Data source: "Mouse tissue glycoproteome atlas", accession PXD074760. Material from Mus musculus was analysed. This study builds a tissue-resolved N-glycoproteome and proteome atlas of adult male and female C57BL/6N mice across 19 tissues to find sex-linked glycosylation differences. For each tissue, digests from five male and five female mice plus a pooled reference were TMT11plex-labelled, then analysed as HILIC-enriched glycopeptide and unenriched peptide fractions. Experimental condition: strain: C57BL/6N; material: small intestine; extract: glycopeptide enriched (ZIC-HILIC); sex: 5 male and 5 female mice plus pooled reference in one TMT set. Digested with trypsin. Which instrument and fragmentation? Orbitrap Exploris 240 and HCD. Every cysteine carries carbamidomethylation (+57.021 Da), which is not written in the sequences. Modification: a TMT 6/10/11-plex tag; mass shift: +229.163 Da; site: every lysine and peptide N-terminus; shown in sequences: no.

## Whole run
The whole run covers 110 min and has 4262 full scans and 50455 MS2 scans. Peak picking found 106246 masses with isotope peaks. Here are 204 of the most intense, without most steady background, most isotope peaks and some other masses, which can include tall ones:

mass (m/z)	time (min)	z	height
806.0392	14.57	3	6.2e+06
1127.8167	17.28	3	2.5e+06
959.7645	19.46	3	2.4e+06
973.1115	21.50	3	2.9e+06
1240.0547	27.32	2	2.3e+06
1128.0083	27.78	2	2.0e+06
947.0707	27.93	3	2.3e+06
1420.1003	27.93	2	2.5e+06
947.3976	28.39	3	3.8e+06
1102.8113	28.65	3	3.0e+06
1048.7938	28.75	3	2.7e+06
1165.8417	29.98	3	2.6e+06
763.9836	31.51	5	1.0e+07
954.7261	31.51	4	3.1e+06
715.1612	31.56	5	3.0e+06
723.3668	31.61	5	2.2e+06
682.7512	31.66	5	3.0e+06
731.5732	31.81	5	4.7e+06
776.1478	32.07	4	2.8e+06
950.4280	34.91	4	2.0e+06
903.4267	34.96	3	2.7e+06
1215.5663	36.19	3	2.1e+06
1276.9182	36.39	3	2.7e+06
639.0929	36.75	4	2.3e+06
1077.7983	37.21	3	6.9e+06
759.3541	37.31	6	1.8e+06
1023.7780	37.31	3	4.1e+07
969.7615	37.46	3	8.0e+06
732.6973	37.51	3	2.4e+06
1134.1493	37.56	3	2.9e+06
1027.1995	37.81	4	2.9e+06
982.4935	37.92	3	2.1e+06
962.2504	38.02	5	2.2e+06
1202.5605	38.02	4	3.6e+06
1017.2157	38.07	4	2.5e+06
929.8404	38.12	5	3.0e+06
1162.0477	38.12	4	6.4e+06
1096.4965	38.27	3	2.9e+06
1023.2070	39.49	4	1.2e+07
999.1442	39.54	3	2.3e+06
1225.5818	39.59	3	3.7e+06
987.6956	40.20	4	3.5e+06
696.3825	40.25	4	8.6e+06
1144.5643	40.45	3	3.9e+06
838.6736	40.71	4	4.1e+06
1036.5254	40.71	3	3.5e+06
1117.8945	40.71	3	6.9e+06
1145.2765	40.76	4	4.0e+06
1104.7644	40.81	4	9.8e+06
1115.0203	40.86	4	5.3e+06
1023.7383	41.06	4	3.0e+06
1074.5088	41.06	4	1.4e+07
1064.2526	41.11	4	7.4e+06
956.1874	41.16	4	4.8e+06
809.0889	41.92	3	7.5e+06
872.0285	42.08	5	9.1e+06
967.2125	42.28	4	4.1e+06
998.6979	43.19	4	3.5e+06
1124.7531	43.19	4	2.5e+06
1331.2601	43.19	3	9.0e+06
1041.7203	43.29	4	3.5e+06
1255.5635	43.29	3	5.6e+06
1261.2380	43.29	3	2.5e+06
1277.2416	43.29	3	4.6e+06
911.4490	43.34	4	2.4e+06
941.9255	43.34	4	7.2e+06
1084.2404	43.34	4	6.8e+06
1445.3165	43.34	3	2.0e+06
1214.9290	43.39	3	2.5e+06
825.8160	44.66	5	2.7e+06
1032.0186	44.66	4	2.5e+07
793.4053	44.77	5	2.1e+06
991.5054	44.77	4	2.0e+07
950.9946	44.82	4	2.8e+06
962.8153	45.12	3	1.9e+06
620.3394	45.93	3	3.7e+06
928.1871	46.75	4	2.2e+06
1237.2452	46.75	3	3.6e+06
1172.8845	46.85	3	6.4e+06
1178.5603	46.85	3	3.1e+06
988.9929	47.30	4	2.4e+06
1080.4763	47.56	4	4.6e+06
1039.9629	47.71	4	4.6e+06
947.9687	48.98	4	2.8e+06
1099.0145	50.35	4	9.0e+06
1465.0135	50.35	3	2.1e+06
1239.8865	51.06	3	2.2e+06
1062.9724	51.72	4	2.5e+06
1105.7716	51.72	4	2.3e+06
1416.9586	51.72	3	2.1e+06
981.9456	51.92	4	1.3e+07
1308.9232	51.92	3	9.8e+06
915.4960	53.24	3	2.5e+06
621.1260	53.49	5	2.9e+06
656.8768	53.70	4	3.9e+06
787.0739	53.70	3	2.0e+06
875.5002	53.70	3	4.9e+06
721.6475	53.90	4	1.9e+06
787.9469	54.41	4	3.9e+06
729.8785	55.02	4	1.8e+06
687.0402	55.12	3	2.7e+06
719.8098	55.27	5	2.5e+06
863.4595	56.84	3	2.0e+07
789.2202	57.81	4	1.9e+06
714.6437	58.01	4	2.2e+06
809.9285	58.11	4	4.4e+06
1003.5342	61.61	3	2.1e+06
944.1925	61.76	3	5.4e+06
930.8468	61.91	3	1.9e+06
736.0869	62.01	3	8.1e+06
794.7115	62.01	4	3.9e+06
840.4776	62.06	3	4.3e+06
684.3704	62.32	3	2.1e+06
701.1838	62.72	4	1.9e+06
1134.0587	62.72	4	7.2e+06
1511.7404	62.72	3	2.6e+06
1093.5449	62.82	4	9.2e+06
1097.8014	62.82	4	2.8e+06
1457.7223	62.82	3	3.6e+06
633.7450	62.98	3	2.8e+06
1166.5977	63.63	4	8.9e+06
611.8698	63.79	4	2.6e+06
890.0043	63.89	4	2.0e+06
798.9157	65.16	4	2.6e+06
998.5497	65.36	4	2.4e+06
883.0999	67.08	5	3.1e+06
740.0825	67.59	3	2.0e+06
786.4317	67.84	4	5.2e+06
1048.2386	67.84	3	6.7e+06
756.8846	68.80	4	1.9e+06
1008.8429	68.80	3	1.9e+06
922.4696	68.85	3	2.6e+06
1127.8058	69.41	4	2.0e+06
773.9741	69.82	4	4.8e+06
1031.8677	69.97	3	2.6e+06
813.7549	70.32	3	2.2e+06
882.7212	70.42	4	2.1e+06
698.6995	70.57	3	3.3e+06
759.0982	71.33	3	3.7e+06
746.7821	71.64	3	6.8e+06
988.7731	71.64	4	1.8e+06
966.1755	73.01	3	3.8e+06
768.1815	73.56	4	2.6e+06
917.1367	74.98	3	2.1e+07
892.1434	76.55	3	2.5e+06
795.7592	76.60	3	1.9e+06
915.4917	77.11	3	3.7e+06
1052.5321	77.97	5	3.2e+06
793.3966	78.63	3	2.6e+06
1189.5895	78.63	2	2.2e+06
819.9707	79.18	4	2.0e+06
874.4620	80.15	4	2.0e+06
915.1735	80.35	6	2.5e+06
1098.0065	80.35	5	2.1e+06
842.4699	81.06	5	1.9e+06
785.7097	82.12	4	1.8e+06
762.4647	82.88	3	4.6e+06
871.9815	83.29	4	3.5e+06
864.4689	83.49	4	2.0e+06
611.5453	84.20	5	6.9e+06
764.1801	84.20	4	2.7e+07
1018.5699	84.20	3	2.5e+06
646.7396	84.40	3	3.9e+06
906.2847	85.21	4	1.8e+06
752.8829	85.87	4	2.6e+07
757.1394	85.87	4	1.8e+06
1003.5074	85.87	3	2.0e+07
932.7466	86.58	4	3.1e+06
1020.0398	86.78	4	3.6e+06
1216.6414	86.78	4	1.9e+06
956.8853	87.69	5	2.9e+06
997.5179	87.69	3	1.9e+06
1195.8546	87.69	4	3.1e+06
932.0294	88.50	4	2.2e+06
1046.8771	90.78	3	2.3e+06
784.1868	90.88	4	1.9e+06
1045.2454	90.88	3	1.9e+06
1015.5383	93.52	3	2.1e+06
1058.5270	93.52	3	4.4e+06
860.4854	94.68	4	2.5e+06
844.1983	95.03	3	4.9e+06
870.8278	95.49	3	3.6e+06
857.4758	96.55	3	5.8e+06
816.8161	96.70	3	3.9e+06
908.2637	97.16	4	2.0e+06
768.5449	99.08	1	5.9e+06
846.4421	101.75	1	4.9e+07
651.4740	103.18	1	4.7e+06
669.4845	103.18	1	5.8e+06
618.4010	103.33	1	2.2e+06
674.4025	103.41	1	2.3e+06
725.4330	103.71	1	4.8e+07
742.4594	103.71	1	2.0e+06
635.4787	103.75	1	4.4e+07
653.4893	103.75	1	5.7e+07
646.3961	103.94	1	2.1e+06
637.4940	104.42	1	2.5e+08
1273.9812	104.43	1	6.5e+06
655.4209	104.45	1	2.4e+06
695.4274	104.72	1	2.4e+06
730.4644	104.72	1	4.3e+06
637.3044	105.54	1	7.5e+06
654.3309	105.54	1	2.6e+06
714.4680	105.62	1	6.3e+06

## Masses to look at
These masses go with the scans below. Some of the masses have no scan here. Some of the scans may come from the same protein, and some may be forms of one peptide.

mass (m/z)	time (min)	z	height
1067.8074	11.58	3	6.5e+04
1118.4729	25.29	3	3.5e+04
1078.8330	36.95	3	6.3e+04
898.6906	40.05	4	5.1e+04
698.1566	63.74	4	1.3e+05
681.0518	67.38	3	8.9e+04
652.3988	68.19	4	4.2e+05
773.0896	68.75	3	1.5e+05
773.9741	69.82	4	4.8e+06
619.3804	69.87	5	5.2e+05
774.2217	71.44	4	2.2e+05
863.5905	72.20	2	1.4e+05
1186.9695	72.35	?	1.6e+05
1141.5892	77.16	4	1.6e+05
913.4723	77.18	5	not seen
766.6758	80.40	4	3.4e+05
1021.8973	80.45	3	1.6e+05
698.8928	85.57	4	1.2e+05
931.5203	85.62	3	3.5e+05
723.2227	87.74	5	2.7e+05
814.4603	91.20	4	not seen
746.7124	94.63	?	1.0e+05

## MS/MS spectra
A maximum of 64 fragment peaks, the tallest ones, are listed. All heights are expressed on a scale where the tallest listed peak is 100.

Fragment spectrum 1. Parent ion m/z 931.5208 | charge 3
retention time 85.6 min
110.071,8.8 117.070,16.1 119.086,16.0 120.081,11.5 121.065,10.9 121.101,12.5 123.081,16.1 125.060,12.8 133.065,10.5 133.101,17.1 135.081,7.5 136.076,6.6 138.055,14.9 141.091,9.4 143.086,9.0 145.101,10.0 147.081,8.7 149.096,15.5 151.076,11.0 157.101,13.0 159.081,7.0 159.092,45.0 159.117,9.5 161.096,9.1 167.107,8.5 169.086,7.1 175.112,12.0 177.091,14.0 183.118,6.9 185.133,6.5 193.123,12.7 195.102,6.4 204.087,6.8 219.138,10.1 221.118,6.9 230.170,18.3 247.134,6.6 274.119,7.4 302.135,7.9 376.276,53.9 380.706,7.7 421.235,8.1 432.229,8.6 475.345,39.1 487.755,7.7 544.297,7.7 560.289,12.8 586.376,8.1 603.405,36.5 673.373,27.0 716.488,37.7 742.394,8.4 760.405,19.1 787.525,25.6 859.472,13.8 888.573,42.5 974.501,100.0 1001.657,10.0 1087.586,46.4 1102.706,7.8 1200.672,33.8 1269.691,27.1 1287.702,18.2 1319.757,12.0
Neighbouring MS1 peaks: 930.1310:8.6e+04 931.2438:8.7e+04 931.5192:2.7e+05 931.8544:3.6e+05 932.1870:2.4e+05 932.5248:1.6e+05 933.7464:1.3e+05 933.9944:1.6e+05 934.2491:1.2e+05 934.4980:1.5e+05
Peptide call: SDQLSVDIISWGCTITALQVK (almost certain)
Protein: Galactose mutarotase (Galm, Q8K157)
Fragment matches: 376.276 = y1, 475.345 = y2, 603.405 = y3, 716.488 = y4, 787.525 = y5, 888.573 = y6, 1001.657 = y7, 1102.706 = y8, 1319.757 = y10, 432.229 = b2, 560.289 = b3, 673.373 = b4, 760.405 = b5, 859.472 = b6, 974.501 = b7, 1087.586 = b8, 1200.672 = b9, 1287.702 = b10, 586.376 = y3-NH3, 742.394 = b5-H2O, 1269.691 = b10-H2O, 274.119 = int SW, 302.135 = int SVD, 159.092 = W immonium, 230.170 = intact tag

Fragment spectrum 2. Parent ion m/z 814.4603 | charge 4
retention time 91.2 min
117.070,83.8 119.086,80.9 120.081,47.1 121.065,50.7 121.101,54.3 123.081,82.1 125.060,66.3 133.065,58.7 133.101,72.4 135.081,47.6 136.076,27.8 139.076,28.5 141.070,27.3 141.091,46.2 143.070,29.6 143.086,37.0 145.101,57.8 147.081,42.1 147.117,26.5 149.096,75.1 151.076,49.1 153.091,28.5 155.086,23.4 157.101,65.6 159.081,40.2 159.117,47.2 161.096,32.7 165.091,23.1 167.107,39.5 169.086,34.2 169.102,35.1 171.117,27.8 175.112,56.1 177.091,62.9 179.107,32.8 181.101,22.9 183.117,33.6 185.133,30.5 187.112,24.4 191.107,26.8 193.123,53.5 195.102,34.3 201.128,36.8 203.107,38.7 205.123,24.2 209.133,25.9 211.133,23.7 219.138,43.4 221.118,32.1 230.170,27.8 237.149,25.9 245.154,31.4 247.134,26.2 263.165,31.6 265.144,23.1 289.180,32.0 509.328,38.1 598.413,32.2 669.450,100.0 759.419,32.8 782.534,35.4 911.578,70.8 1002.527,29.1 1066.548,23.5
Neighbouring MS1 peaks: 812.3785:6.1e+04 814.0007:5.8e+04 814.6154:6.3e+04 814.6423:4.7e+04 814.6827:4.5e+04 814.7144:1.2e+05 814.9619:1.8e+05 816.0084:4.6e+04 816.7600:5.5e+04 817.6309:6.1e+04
Peptide call: IAIAALEVLEEENLAENADKMGAILR (highly likely)
Protein: Ornithine aminotransferase, mitochondrial (Oat, P29758)
Fragment matches: 509.328 = y7++, 759.419 = y12++, 1066.548 = y17++, 598.413 = b4, 669.450 = b5, 782.534 = b6, 911.578 = b7, 230.170 = intact tag

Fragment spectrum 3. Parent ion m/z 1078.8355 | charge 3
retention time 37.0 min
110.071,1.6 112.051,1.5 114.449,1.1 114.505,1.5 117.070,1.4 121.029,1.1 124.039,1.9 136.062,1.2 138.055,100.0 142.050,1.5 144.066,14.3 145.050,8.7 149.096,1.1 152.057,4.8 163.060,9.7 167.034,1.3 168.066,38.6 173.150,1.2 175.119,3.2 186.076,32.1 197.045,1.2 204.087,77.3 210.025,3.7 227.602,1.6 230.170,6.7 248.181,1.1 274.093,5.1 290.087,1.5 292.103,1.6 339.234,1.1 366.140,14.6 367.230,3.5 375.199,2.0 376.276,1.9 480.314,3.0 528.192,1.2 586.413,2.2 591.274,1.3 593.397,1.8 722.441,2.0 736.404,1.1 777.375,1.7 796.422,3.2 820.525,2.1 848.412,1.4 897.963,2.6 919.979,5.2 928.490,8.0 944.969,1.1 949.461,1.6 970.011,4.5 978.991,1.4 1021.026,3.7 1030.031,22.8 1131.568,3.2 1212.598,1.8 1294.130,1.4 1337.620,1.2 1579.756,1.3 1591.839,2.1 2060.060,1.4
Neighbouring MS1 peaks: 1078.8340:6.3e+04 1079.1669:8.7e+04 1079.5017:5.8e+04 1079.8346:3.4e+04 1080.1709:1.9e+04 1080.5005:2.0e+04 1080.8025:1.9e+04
Peptide call: HLLENATASVSEAER plus an N-glycan near 1379 Da; its composition is open (highly likely)
Protein: Endothelin-converting enzyme 1 (Ece1, Q4PZA2)
Fragment matches: 175.119 = y1, 375.199 = y3, 591.274 = y5, 777.375 = y7, 848.412 = y8, 949.461 = y9, 367.230 = b1, 480.314 = b2, 593.397 = b3, 722.441 = b4, 339.234 = a1, 138.055 = HexNAc fragment oxonium, 144.066 = HexNAc fragment oxonium, 168.066 = HexNAc-2H2O oxonium, 186.076 = HexNAc-H2O oxonium, 204.087 = HexNAc oxonium, 366.140 = HexHexNAc oxonium, 528.192 = Hex2HexNAc oxonium, 928.490 = Y0++, 1030.031 = Y1++, 1131.568 = Y2++, 1212.598 = Y3++, 110.071 = H immonium, 230.170 = intact tag

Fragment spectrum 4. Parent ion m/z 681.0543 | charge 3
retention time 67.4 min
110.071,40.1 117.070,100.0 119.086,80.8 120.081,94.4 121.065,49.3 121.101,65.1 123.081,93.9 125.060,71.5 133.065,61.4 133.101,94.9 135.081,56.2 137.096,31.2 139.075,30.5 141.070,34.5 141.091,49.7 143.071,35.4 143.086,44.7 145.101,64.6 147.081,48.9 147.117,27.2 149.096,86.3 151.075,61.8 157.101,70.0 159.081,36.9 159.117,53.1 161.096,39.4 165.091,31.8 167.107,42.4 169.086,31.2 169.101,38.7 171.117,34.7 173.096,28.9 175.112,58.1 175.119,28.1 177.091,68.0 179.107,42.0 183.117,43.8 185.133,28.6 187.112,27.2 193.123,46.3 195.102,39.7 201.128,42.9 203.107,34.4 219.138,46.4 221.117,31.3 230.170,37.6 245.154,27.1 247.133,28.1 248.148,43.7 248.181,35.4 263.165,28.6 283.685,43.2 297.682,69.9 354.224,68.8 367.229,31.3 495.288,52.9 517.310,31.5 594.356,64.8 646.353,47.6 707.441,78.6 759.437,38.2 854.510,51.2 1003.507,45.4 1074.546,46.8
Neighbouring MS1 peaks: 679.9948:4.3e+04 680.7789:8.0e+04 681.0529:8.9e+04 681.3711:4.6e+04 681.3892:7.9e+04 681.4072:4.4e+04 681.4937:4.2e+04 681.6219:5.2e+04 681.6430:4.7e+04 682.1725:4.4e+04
Peptide call: HQVLFIADEIQ[Deamidated]TGLAR (almost certain)
Protein: Ornithine aminotransferase, mitochondrial (Oat, P29758)
Fragment matches: 175.119 = y1, 517.310 = y5, 646.353 = y6, 759.437 = y7, 1003.507 = y9, 1074.546 = y10, 367.229 = b1, 495.288 = b2, 248.148 = b2++, 594.356 = b3, 297.682 = b3++, 707.441 = b4, 354.224 = b4++, 854.510 = b5, 110.071 = H immonium, 120.081 = F immonium, 230.170 = intact tag

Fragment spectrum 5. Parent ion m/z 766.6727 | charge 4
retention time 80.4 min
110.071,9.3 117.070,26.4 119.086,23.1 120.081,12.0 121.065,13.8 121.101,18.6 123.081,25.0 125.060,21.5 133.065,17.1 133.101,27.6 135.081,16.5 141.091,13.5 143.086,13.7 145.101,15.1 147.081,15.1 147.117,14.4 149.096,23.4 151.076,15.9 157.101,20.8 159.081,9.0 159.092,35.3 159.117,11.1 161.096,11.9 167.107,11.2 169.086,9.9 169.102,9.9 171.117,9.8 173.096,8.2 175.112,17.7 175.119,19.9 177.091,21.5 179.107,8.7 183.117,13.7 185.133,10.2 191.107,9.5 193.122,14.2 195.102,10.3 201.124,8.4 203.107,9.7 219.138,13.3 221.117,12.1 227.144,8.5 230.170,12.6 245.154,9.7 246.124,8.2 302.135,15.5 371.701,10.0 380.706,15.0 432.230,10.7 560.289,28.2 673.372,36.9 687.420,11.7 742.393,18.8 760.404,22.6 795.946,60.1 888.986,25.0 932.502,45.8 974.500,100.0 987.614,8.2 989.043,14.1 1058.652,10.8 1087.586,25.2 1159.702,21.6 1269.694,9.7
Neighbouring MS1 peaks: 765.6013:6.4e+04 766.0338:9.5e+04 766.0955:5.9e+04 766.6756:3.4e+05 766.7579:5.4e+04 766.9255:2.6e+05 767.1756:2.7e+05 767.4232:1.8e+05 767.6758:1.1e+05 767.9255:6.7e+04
Relative to scan 1, this peptide measures about 271.12 Da heavier. Shared peaks include scan 1's b2, b3, b4, b5, b7 and b8. Moved by the same mass: that scan's y4 to 987.614 (y6 here), y5 to 1058.652 (y7 here), y6 to 1159.702 (y8 here).
Peptide call: SDQLSVDIISWGCTITALQVKDR (almost certain)
Protein: Galactose mutarotase (Galm, Q8K157)
Fragment matches: 175.119 = y1, 987.614 = y6, 1058.652 = y7, 1159.702 = y8, 687.420 = y10++, 795.946 = y12++, 888.986 = y13++, 932.502 = y14++, 989.043 = y15++, 432.230 = b2, 560.289 = b3, 673.372 = b4, 760.404 = b5, 974.500 = b7, 1087.586 = b8, 742.393 = b5-H2O, 1269.694 = b10-H2O, 201.124 = int LS, 302.135 = int SVD, 159.092 = W immonium, 230.170 = intact tag

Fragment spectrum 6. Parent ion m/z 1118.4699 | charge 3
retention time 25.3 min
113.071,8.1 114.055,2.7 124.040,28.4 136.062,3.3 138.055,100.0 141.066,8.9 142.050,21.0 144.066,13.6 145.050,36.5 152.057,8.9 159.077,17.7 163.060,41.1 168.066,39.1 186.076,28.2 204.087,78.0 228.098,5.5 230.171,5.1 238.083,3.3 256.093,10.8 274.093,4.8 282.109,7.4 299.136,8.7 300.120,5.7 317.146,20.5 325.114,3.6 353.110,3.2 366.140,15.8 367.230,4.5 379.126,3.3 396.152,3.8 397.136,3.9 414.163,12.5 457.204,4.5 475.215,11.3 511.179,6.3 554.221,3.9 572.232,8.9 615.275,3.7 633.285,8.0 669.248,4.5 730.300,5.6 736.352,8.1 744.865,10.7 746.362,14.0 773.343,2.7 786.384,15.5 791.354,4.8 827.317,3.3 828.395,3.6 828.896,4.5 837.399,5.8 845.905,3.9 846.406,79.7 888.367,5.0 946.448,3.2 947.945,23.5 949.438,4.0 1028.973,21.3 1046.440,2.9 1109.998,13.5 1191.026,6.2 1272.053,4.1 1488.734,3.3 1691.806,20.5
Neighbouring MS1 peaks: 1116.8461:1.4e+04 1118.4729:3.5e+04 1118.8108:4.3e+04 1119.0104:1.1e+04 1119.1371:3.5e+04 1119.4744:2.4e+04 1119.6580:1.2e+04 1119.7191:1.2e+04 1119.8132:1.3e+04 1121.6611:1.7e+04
Peptide call: HFNDSGACVPR plus an N-glycan near 1865 Da; its composition is open (highly likely)
Protein: Receptor tyrosine-protein kinase erbB-3 (Erbb3, Q61526)
Fragment matches: 746.362 = y7, 367.230 = b1, 138.055 = HexNAc fragment oxonium, 144.066 = HexNAc fragment oxonium, 168.066 = HexNAc-2H2O oxonium, 186.076 = HexNAc-H2O oxonium, 204.087 = HexNAc oxonium, 366.140 = HexHexNAc oxonium, 744.865 = Y0++, 846.406 = Y1++, 947.945 = Y2++, 1028.973 = Y3++, 1109.998 = Y4++, 1191.026 = Y5++, 1488.734 = Y0, 1691.806 = Y1, 230.171 = intact tag

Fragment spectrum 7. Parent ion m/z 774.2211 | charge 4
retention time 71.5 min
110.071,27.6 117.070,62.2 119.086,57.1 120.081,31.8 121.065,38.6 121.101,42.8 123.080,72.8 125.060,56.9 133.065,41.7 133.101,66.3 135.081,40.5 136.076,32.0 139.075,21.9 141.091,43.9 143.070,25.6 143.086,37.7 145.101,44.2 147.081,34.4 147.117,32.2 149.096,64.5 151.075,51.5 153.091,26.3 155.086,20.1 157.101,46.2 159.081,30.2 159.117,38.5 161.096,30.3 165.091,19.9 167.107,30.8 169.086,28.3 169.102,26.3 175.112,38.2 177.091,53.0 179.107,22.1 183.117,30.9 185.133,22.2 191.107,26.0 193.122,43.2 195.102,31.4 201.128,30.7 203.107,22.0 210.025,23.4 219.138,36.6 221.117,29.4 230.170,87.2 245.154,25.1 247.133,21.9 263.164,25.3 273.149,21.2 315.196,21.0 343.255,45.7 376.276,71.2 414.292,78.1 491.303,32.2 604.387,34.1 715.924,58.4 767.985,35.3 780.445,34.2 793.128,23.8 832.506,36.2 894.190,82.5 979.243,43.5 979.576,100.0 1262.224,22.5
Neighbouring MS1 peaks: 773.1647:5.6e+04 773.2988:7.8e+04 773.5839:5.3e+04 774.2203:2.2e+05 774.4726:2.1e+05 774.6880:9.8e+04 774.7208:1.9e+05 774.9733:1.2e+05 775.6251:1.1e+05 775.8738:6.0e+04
Peptide call: LAPPLVIKEDEIRESVEIIN[Deamidated]K (highly likely)
Protein: Ornithine aminotransferase, mitochondrial (Oat, P29758)
Fragment matches: 376.276 = y1, 491.303 = y2, 604.387 = y3, 715.924 = y10++, 780.445 = y11++, 894.190 = y19+++, 343.255 = b1, 414.292 = b2, 767.985 = b10++, 832.506 = b11++, 793.128 = b17+++, 230.170 = intact tag

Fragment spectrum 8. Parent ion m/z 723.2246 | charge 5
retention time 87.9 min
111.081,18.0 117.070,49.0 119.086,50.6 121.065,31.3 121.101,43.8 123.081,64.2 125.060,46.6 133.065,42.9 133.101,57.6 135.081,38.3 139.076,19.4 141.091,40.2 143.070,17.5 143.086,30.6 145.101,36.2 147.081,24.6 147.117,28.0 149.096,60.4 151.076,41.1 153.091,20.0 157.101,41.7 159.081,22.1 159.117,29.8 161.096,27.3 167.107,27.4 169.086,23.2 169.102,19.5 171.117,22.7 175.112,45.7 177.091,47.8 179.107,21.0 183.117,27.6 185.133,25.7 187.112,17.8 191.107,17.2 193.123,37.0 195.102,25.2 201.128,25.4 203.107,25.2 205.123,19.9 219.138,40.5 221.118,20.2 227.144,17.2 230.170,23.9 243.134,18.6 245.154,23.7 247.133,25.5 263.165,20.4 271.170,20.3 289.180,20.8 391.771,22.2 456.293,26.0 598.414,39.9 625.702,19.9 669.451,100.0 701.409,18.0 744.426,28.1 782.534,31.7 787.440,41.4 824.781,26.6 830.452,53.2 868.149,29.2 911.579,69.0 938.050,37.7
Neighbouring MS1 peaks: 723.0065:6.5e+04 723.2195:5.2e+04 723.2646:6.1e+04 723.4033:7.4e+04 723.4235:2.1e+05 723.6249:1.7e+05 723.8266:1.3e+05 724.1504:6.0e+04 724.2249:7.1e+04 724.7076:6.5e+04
Against scan 2, the neutral mass is about 357.27 Da heavier. Recurring here: scan 2's b4, b5, b6 and b7. Shifted by that mass, divided by the ion's charge: scan 2's y12++ to 938.050 (y13++ here).
Peptide call: IAIAALEVLEEENLAENADKMGAILRK (highly likely)
Protein: Ornithine aminotransferase, mitochondrial (Oat, P29758)
Fragment matches: 938.050 = y13++, 625.702 = y13+++, 701.409 = y15+++, 744.426 = y16+++, 787.440 = y17+++, 830.452 = y18+++, 868.149 = y19+++, 598.414 = b4, 669.451 = b5, 782.534 = b6, 911.579 = b7, 230.170 = intact tag

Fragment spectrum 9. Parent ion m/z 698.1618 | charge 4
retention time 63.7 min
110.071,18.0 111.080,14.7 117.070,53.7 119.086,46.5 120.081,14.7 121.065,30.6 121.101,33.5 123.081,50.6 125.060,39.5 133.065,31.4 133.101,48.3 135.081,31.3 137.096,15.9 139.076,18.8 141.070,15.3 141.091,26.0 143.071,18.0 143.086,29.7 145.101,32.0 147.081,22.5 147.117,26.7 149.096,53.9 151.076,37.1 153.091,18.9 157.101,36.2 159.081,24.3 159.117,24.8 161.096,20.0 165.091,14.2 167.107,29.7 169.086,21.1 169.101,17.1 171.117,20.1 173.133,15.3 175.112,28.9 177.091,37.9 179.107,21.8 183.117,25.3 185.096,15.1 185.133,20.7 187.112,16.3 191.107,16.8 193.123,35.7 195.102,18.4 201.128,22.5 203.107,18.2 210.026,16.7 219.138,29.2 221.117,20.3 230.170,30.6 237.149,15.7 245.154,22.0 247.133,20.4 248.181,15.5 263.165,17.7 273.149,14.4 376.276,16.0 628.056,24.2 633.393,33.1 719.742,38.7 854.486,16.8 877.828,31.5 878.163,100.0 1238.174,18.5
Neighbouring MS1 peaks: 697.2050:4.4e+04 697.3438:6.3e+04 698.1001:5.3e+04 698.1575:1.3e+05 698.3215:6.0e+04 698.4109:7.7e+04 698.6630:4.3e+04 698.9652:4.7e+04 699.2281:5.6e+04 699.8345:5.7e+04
Peptide call: GLLNAIVIRETKDCDAWK (about even)
Protein: Ornithine aminotransferase, mitochondrial (Oat, P29758), if the peptide is right
Fragment matches: 376.276 = y1, 633.393 = y3, 628.056 = b13+++, 719.742 = b15+++, 230.170 = intact tag

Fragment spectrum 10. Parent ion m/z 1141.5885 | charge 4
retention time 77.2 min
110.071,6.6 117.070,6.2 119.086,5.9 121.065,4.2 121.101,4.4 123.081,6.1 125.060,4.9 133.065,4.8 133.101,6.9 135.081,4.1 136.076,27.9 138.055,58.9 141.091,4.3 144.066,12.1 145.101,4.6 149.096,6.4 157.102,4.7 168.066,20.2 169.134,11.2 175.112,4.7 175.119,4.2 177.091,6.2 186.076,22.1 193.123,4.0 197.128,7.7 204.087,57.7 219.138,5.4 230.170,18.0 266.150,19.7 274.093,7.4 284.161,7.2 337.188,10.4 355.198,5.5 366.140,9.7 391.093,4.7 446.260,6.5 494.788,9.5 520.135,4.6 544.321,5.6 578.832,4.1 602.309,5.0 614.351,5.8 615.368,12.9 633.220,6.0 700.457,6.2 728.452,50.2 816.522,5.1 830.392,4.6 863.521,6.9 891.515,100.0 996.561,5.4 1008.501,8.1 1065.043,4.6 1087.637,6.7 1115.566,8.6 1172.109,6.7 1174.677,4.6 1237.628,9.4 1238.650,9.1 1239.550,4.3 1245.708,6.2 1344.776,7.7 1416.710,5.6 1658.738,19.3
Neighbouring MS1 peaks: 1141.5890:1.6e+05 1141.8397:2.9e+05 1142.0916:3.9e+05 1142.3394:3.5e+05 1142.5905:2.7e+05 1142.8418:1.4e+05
Peptide call: ALSGGLYPVSAVLCDDEIMLTIKPGEHGSTYGGNPLGCR (highly likely)
Protein: Ornithine aminotransferase, mitochondrial (Oat, P29758)
Fragment matches: 175.119 = y1, 602.309 = y5, 830.392 = y8, 1658.738 = y16, 1008.501 = y17++, 1065.043 = y18++, 1115.566 = y19++, 1172.109 = y20++, 1237.628 = y21++, 615.368 = b5, 728.452 = b6, 891.515 = b7, 1087.637 = b9, 1174.677 = b10, 1245.708 = b11, 1344.776 = b12, 700.457 = a6, 863.521 = a7, 266.150 = int PVS-H2O, 284.161 = int PVS, 355.198 = int PVSA, 391.093 = int CDD, 520.135 = int CDDE, 110.071 = H immonium, 136.076 = Y immonium, 230.170 = intact tag

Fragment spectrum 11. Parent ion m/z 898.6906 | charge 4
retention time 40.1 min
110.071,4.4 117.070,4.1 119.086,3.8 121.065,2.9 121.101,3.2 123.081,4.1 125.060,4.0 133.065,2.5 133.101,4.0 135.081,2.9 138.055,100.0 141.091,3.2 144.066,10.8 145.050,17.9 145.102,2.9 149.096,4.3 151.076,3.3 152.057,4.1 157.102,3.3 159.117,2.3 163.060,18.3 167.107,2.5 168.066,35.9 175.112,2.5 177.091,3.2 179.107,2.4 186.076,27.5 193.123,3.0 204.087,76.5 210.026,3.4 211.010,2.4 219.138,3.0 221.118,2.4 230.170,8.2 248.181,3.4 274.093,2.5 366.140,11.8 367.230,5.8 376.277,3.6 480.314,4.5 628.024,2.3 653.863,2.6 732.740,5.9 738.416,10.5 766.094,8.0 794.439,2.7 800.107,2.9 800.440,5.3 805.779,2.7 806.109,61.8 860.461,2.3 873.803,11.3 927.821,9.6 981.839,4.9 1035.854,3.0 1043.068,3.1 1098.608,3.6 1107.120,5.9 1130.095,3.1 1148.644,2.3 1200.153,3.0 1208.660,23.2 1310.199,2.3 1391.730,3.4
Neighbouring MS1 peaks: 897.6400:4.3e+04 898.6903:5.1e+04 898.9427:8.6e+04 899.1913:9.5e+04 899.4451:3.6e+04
Peptide call: HLLENATASVSEAERK with an N-glycan of about 1379 Da, composition not settled (highly likely)
Protein: Endothelin-converting enzyme 1 (Ece1, Q4PZA2)
Fragment matches: 376.277 = y1, 653.863 = y10++, 367.230 = b1, 480.314 = b2, 1148.644 = b9-H2O, 138.055 = HexNAc fragment oxonium, 144.066 = HexNAc fragment oxonium, 168.066 = HexNAc-2H2O oxonium, 186.076 = HexNAc-H2O oxonium, 204.087 = HexNAc oxonium, 366.140 = HexHexNAc oxonium, 738.416 = Y0+++, 806.109 = Y1+++, 873.803 = Y2+++, 927.821 = Y3+++, 981.839 = Y4+++, 1035.854 = Y5+++, 1107.120 = Y0++, 1208.660 = Y1++, 1310.199 = Y2++, 110.071 = H immonium, 230.170 = intact tag

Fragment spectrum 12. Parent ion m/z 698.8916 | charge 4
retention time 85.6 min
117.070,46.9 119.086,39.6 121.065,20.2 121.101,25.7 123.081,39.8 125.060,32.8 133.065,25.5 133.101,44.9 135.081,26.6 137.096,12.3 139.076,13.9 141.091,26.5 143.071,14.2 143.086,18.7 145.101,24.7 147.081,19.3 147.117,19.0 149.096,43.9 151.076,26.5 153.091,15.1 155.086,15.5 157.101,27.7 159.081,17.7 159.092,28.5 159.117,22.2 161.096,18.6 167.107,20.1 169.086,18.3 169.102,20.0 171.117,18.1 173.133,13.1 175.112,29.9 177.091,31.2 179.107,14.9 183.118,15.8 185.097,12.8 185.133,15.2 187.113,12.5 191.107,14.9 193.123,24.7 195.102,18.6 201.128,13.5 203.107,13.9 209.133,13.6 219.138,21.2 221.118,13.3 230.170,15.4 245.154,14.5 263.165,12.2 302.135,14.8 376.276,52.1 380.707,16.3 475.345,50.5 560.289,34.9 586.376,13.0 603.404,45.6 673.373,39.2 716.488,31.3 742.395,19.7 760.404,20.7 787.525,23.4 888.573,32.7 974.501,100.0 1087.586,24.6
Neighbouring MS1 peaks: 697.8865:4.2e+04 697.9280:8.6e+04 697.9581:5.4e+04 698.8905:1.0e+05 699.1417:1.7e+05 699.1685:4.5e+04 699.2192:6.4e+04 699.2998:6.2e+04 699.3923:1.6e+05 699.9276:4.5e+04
The same neutral mass as scan 1, in a different charge state and at about the same time. The peaks in common include scan 1's b7, b8, y1, y2, y3, y4, y5 and y6.
Peptide call: SDQLSVDIISWGCTITALQVK (almost certain)
Protein: Galactose mutarotase (Galm, Q8K157)
Fragment matches: 376.276 = y1, 475.345 = y2, 603.404 = y3, 716.488 = y4, 787.525 = y5, 888.573 = y6, 560.289 = b3, 673.373 = b4, 760.404 = b5, 974.501 = b7, 1087.586 = b8, 586.376 = y3-NH3, 742.395 = b5-H2O, 302.135 = int SVD, 159.092 = W immonium, 230.170 = intact tag

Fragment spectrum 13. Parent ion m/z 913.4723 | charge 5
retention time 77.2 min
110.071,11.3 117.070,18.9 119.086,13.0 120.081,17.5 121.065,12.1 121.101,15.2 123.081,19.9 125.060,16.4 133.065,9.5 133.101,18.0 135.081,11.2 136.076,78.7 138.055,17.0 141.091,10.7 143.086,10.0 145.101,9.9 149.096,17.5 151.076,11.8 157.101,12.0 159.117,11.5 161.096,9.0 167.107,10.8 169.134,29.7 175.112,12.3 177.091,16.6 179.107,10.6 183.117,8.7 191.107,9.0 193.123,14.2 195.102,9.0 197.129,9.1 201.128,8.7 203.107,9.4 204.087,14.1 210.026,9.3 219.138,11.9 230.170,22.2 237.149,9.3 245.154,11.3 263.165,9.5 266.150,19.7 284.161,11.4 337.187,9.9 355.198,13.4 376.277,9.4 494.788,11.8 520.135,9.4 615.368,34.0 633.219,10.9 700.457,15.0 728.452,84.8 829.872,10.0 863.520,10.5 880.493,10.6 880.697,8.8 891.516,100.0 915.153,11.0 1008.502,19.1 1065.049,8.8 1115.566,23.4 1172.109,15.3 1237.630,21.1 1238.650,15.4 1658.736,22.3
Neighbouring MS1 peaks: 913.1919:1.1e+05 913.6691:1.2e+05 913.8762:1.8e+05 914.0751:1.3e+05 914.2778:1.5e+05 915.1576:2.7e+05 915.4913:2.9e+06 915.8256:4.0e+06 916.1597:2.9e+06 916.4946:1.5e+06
The same neutral mass as scan 10, in a different charge state and at about the same time. Shared peaks include scan 10's b6, b7, y16, y17++, y18++, y19++, y20++ and y21++.
Peptide call: ALSGGLYPVSAVLCDDEIMLTIKPGEHGSTYGGNPLGCR (about even)
Protein: Ornithine aminotransferase, mitochondrial (Oat, P29758), if the peptide is right
Fragment matches: 1658.736 = y16, 829.872 = y16++, 1008.502 = y17++, 1065.049 = y18++, 1115.566 = y19++, 1172.109 = y20++, 1237.630 = y21++, 615.368 = b5, 728.452 = b6, 891.516 = b7, 700.457 = a6, 863.520 = a7, 266.150 = int PVS-H2O, 284.161 = int PVS, 355.198 = int PVSA, 520.135 = int CDDE, 110.071 = H immonium, 136.076 = Y immonium, 230.170 = intact tag

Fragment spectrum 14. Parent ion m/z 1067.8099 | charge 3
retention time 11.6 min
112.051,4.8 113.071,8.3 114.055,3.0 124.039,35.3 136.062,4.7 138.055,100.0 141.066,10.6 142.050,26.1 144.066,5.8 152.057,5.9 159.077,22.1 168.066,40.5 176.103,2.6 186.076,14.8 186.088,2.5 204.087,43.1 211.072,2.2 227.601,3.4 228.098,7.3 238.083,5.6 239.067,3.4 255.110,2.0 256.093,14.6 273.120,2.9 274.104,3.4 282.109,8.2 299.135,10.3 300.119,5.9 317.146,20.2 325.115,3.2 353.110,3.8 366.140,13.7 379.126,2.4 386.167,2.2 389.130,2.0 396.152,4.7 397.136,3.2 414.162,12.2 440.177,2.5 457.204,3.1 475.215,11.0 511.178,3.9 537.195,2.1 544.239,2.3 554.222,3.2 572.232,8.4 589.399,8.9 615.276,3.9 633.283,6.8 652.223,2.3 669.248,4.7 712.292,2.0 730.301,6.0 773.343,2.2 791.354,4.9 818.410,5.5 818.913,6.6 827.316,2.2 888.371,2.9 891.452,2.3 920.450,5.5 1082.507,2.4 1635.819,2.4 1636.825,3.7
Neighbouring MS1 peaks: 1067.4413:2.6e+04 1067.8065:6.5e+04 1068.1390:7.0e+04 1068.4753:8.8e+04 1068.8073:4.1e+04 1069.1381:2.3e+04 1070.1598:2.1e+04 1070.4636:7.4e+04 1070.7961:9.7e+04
Peptide call: no peptide assigned

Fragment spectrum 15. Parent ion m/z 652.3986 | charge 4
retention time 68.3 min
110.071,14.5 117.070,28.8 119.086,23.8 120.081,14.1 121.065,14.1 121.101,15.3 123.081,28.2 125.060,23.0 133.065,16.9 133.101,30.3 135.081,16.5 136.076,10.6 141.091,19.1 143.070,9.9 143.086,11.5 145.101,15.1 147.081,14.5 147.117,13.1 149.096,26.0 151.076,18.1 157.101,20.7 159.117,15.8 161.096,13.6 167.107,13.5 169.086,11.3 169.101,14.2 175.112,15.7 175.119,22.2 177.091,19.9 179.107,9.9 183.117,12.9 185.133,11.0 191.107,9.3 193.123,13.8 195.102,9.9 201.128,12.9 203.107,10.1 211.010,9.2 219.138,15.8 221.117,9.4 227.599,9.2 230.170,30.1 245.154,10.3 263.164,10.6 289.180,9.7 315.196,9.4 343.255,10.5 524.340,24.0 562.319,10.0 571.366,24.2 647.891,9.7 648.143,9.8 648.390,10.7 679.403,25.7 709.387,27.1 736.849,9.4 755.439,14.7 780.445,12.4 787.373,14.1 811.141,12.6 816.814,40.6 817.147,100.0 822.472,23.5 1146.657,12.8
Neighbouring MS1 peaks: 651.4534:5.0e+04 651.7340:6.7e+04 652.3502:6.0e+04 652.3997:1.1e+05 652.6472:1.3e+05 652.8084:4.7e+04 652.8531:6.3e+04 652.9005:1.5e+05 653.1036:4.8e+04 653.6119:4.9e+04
Peptide call: IIDAMKSQVDKLTLTSR (highly likely)
Protein: Ornithine aminotransferase, mitochondrial (Oat, P29758)
Fragment matches: 175.119 = y1, 524.340 = y7++, 679.403 = y14+++, 755.439 = y16+++, 343.255 = b1, 571.366 = b3, 780.445 = b10++, 647.891 = precursor-H2O++++, 648.143 = precursor-NH3++++, 230.170 = intact tag, 648.390 = precursor-NH3++++ isotope

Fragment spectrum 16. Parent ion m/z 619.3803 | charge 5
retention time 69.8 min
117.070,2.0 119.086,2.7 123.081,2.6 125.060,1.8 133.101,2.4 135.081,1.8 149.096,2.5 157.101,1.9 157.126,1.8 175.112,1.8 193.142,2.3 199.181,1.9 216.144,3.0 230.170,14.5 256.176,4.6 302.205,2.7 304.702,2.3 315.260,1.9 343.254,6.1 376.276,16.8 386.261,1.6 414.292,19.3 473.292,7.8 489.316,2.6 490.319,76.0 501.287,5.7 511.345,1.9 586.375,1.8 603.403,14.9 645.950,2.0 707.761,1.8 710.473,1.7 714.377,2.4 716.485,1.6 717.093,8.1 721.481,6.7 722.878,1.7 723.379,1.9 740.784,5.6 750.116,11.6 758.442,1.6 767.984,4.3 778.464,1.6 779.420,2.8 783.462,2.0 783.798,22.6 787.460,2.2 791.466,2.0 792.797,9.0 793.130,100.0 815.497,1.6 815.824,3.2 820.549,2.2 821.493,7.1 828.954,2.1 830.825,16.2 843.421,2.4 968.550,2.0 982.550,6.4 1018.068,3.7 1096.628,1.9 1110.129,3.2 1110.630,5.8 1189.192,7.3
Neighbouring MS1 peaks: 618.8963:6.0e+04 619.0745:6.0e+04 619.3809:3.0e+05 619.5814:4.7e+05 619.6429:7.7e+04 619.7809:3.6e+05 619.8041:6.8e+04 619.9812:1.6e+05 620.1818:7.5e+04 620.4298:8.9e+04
Compared with scan 7, the neutral mass is about 0.99 Da lighter. Shared peaks include that scan's b1, b2, b10++, b17+++ and y1. Moved by the same mass: scan 7's y2 to 490.319, y3 to 603.403.
Peptide call: LAPPLVIKEDEIRESVEIINK (almost certain)
Protein: Ornithine aminotransferase, mitochondrial (Oat, P29758)
Fragment matches: 376.276 = y1, 490.319 = y2, 603.403 = y3, 302.205 = y3++, 716.485 = y4, 758.442 = y15+++, 791.466 = y16+++, 343.254 = b1, 414.292 = b2, 511.345 = b3, 721.481 = b5, 820.549 = b6, 645.950 = b8++, 710.473 = b9++, 767.984 = b10++, 717.093 = b15+++, 750.116 = b16+++, 1189.192 = b17++, 793.130 = b17+++, 830.825 = b18+++, 473.292 = y2-NH3, 586.375 = y3-NH3, 828.954 = y12-NH3++, 315.260 = a1, 230.170 = intact tag

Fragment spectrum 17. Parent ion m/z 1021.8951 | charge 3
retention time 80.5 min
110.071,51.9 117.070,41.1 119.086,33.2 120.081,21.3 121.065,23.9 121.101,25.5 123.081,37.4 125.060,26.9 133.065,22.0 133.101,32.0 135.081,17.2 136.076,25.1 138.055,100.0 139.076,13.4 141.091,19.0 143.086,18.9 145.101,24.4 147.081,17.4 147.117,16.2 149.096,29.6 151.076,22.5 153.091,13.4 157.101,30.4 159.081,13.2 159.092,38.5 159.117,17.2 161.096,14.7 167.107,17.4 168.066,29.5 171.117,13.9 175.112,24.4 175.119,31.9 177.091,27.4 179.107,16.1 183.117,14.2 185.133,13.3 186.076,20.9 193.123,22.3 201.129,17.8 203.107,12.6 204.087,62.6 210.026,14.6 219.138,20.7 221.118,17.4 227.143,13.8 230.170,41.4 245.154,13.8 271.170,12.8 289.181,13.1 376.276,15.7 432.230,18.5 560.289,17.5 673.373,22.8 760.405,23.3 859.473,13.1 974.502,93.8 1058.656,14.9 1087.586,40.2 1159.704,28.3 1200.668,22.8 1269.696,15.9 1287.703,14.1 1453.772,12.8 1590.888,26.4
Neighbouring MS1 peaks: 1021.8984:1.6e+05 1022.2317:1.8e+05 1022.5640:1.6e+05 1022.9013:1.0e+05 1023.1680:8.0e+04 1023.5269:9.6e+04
Same neutral mass as scan 5, at another charge and at about the same time. Recurring here: that scan's b3, b4, b5, b7, b8, y1, y7 and y8.
Peptide call: SDQLSVDIISWGCTITALQVKDR (almost certain)
Protein: Galactose mutarotase (Galm, Q8K157)
Fragment matches: 175.119 = y1, 1058.656 = y7, 1159.704 = y8, 1590.888 = y12, 432.230 = b2, 560.289 = b3, 673.373 = b4, 760.405 = b5, 859.473 = b6, 974.502 = b7, 1087.586 = b8, 1200.668 = b9, 1287.703 = b10, 1269.696 = b10-H2O, 159.092 = W immonium, 230.170 = intact tag

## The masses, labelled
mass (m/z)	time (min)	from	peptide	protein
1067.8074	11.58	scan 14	unassigned	-
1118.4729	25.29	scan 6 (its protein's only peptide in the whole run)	HFNDSGACVPR carrying about 1865 Da of N-glycan of unsettled composition	Erbb3 (rests on one peptide)
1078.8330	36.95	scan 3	HLLENATASVSEAER, glycosylated (about 1379 Da of glycan, composition uncertain)	Ece1
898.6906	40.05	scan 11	HLLENATASVSEAERK, glycosylated (about 1379 Da of glycan, composition uncertain)	Ece1
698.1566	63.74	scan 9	GLLNAIVIRETKDCDAWK (uncertain)	Oat, if the peptide is right
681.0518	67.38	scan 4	HQVLFIADEIQ[Deamidated]TGLAR	Oat
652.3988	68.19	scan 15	IIDAMKSQVDKLTLTSR	Oat
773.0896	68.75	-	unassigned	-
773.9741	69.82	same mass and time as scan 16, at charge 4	LAPPLVIKEDEIRESVEIINK	Oat
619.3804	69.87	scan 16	LAPPLVIKEDEIRESVEIINK	Oat
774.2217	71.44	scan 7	LAPPLVIKEDEIRESVEIIN[Deamidated]K	Oat
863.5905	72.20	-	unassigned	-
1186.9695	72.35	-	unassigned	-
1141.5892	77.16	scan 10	ALSGGLYPVSAVLCDDEIMLTIKPGEHGSTYGGNPLGCR	Oat
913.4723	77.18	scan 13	ALSGGLYPVSAVLCDDEIMLTIKPGEHGSTYGGNPLGCR (uncertain)	Oat, if the peptide is right
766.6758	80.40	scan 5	SDQLSVDIISWGCTITALQVKDR	Galm
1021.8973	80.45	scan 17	SDQLSVDIISWGCTITALQVKDR	Galm
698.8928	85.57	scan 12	SDQLSVDIISWGCTITALQVK	Galm
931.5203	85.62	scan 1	SDQLSVDIISWGCTITALQVK	Galm
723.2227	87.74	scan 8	IAIAALEVLEEENLAENADKMGAILRK	Oat
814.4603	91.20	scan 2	IAIAALEVLEEENLAENADKMGAILR	Oat
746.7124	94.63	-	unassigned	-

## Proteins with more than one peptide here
- Scans 1, 5, 12 and 17: 2 peptides of Galactose mutarotase (Galm, Q8K157). These scans cover residues 26-48 of its 342 residues.
- Scans 2, 4, 7, 8, 10, 15 and 16: 6 peptides of Ornithine aminotransferase, mitochondrial (Oat, P29758). These scans cover residues 97-113, 256-271, 293-358 and 414-434 of its 439 residues. Scans 9 and 13 may belong here too.
- Scans 3 and 11: 2 peptides of Endothelin-converting enzyme 1 (Ece1, Q4PZA2). These scans cover residues 161-176 of its 769 residues.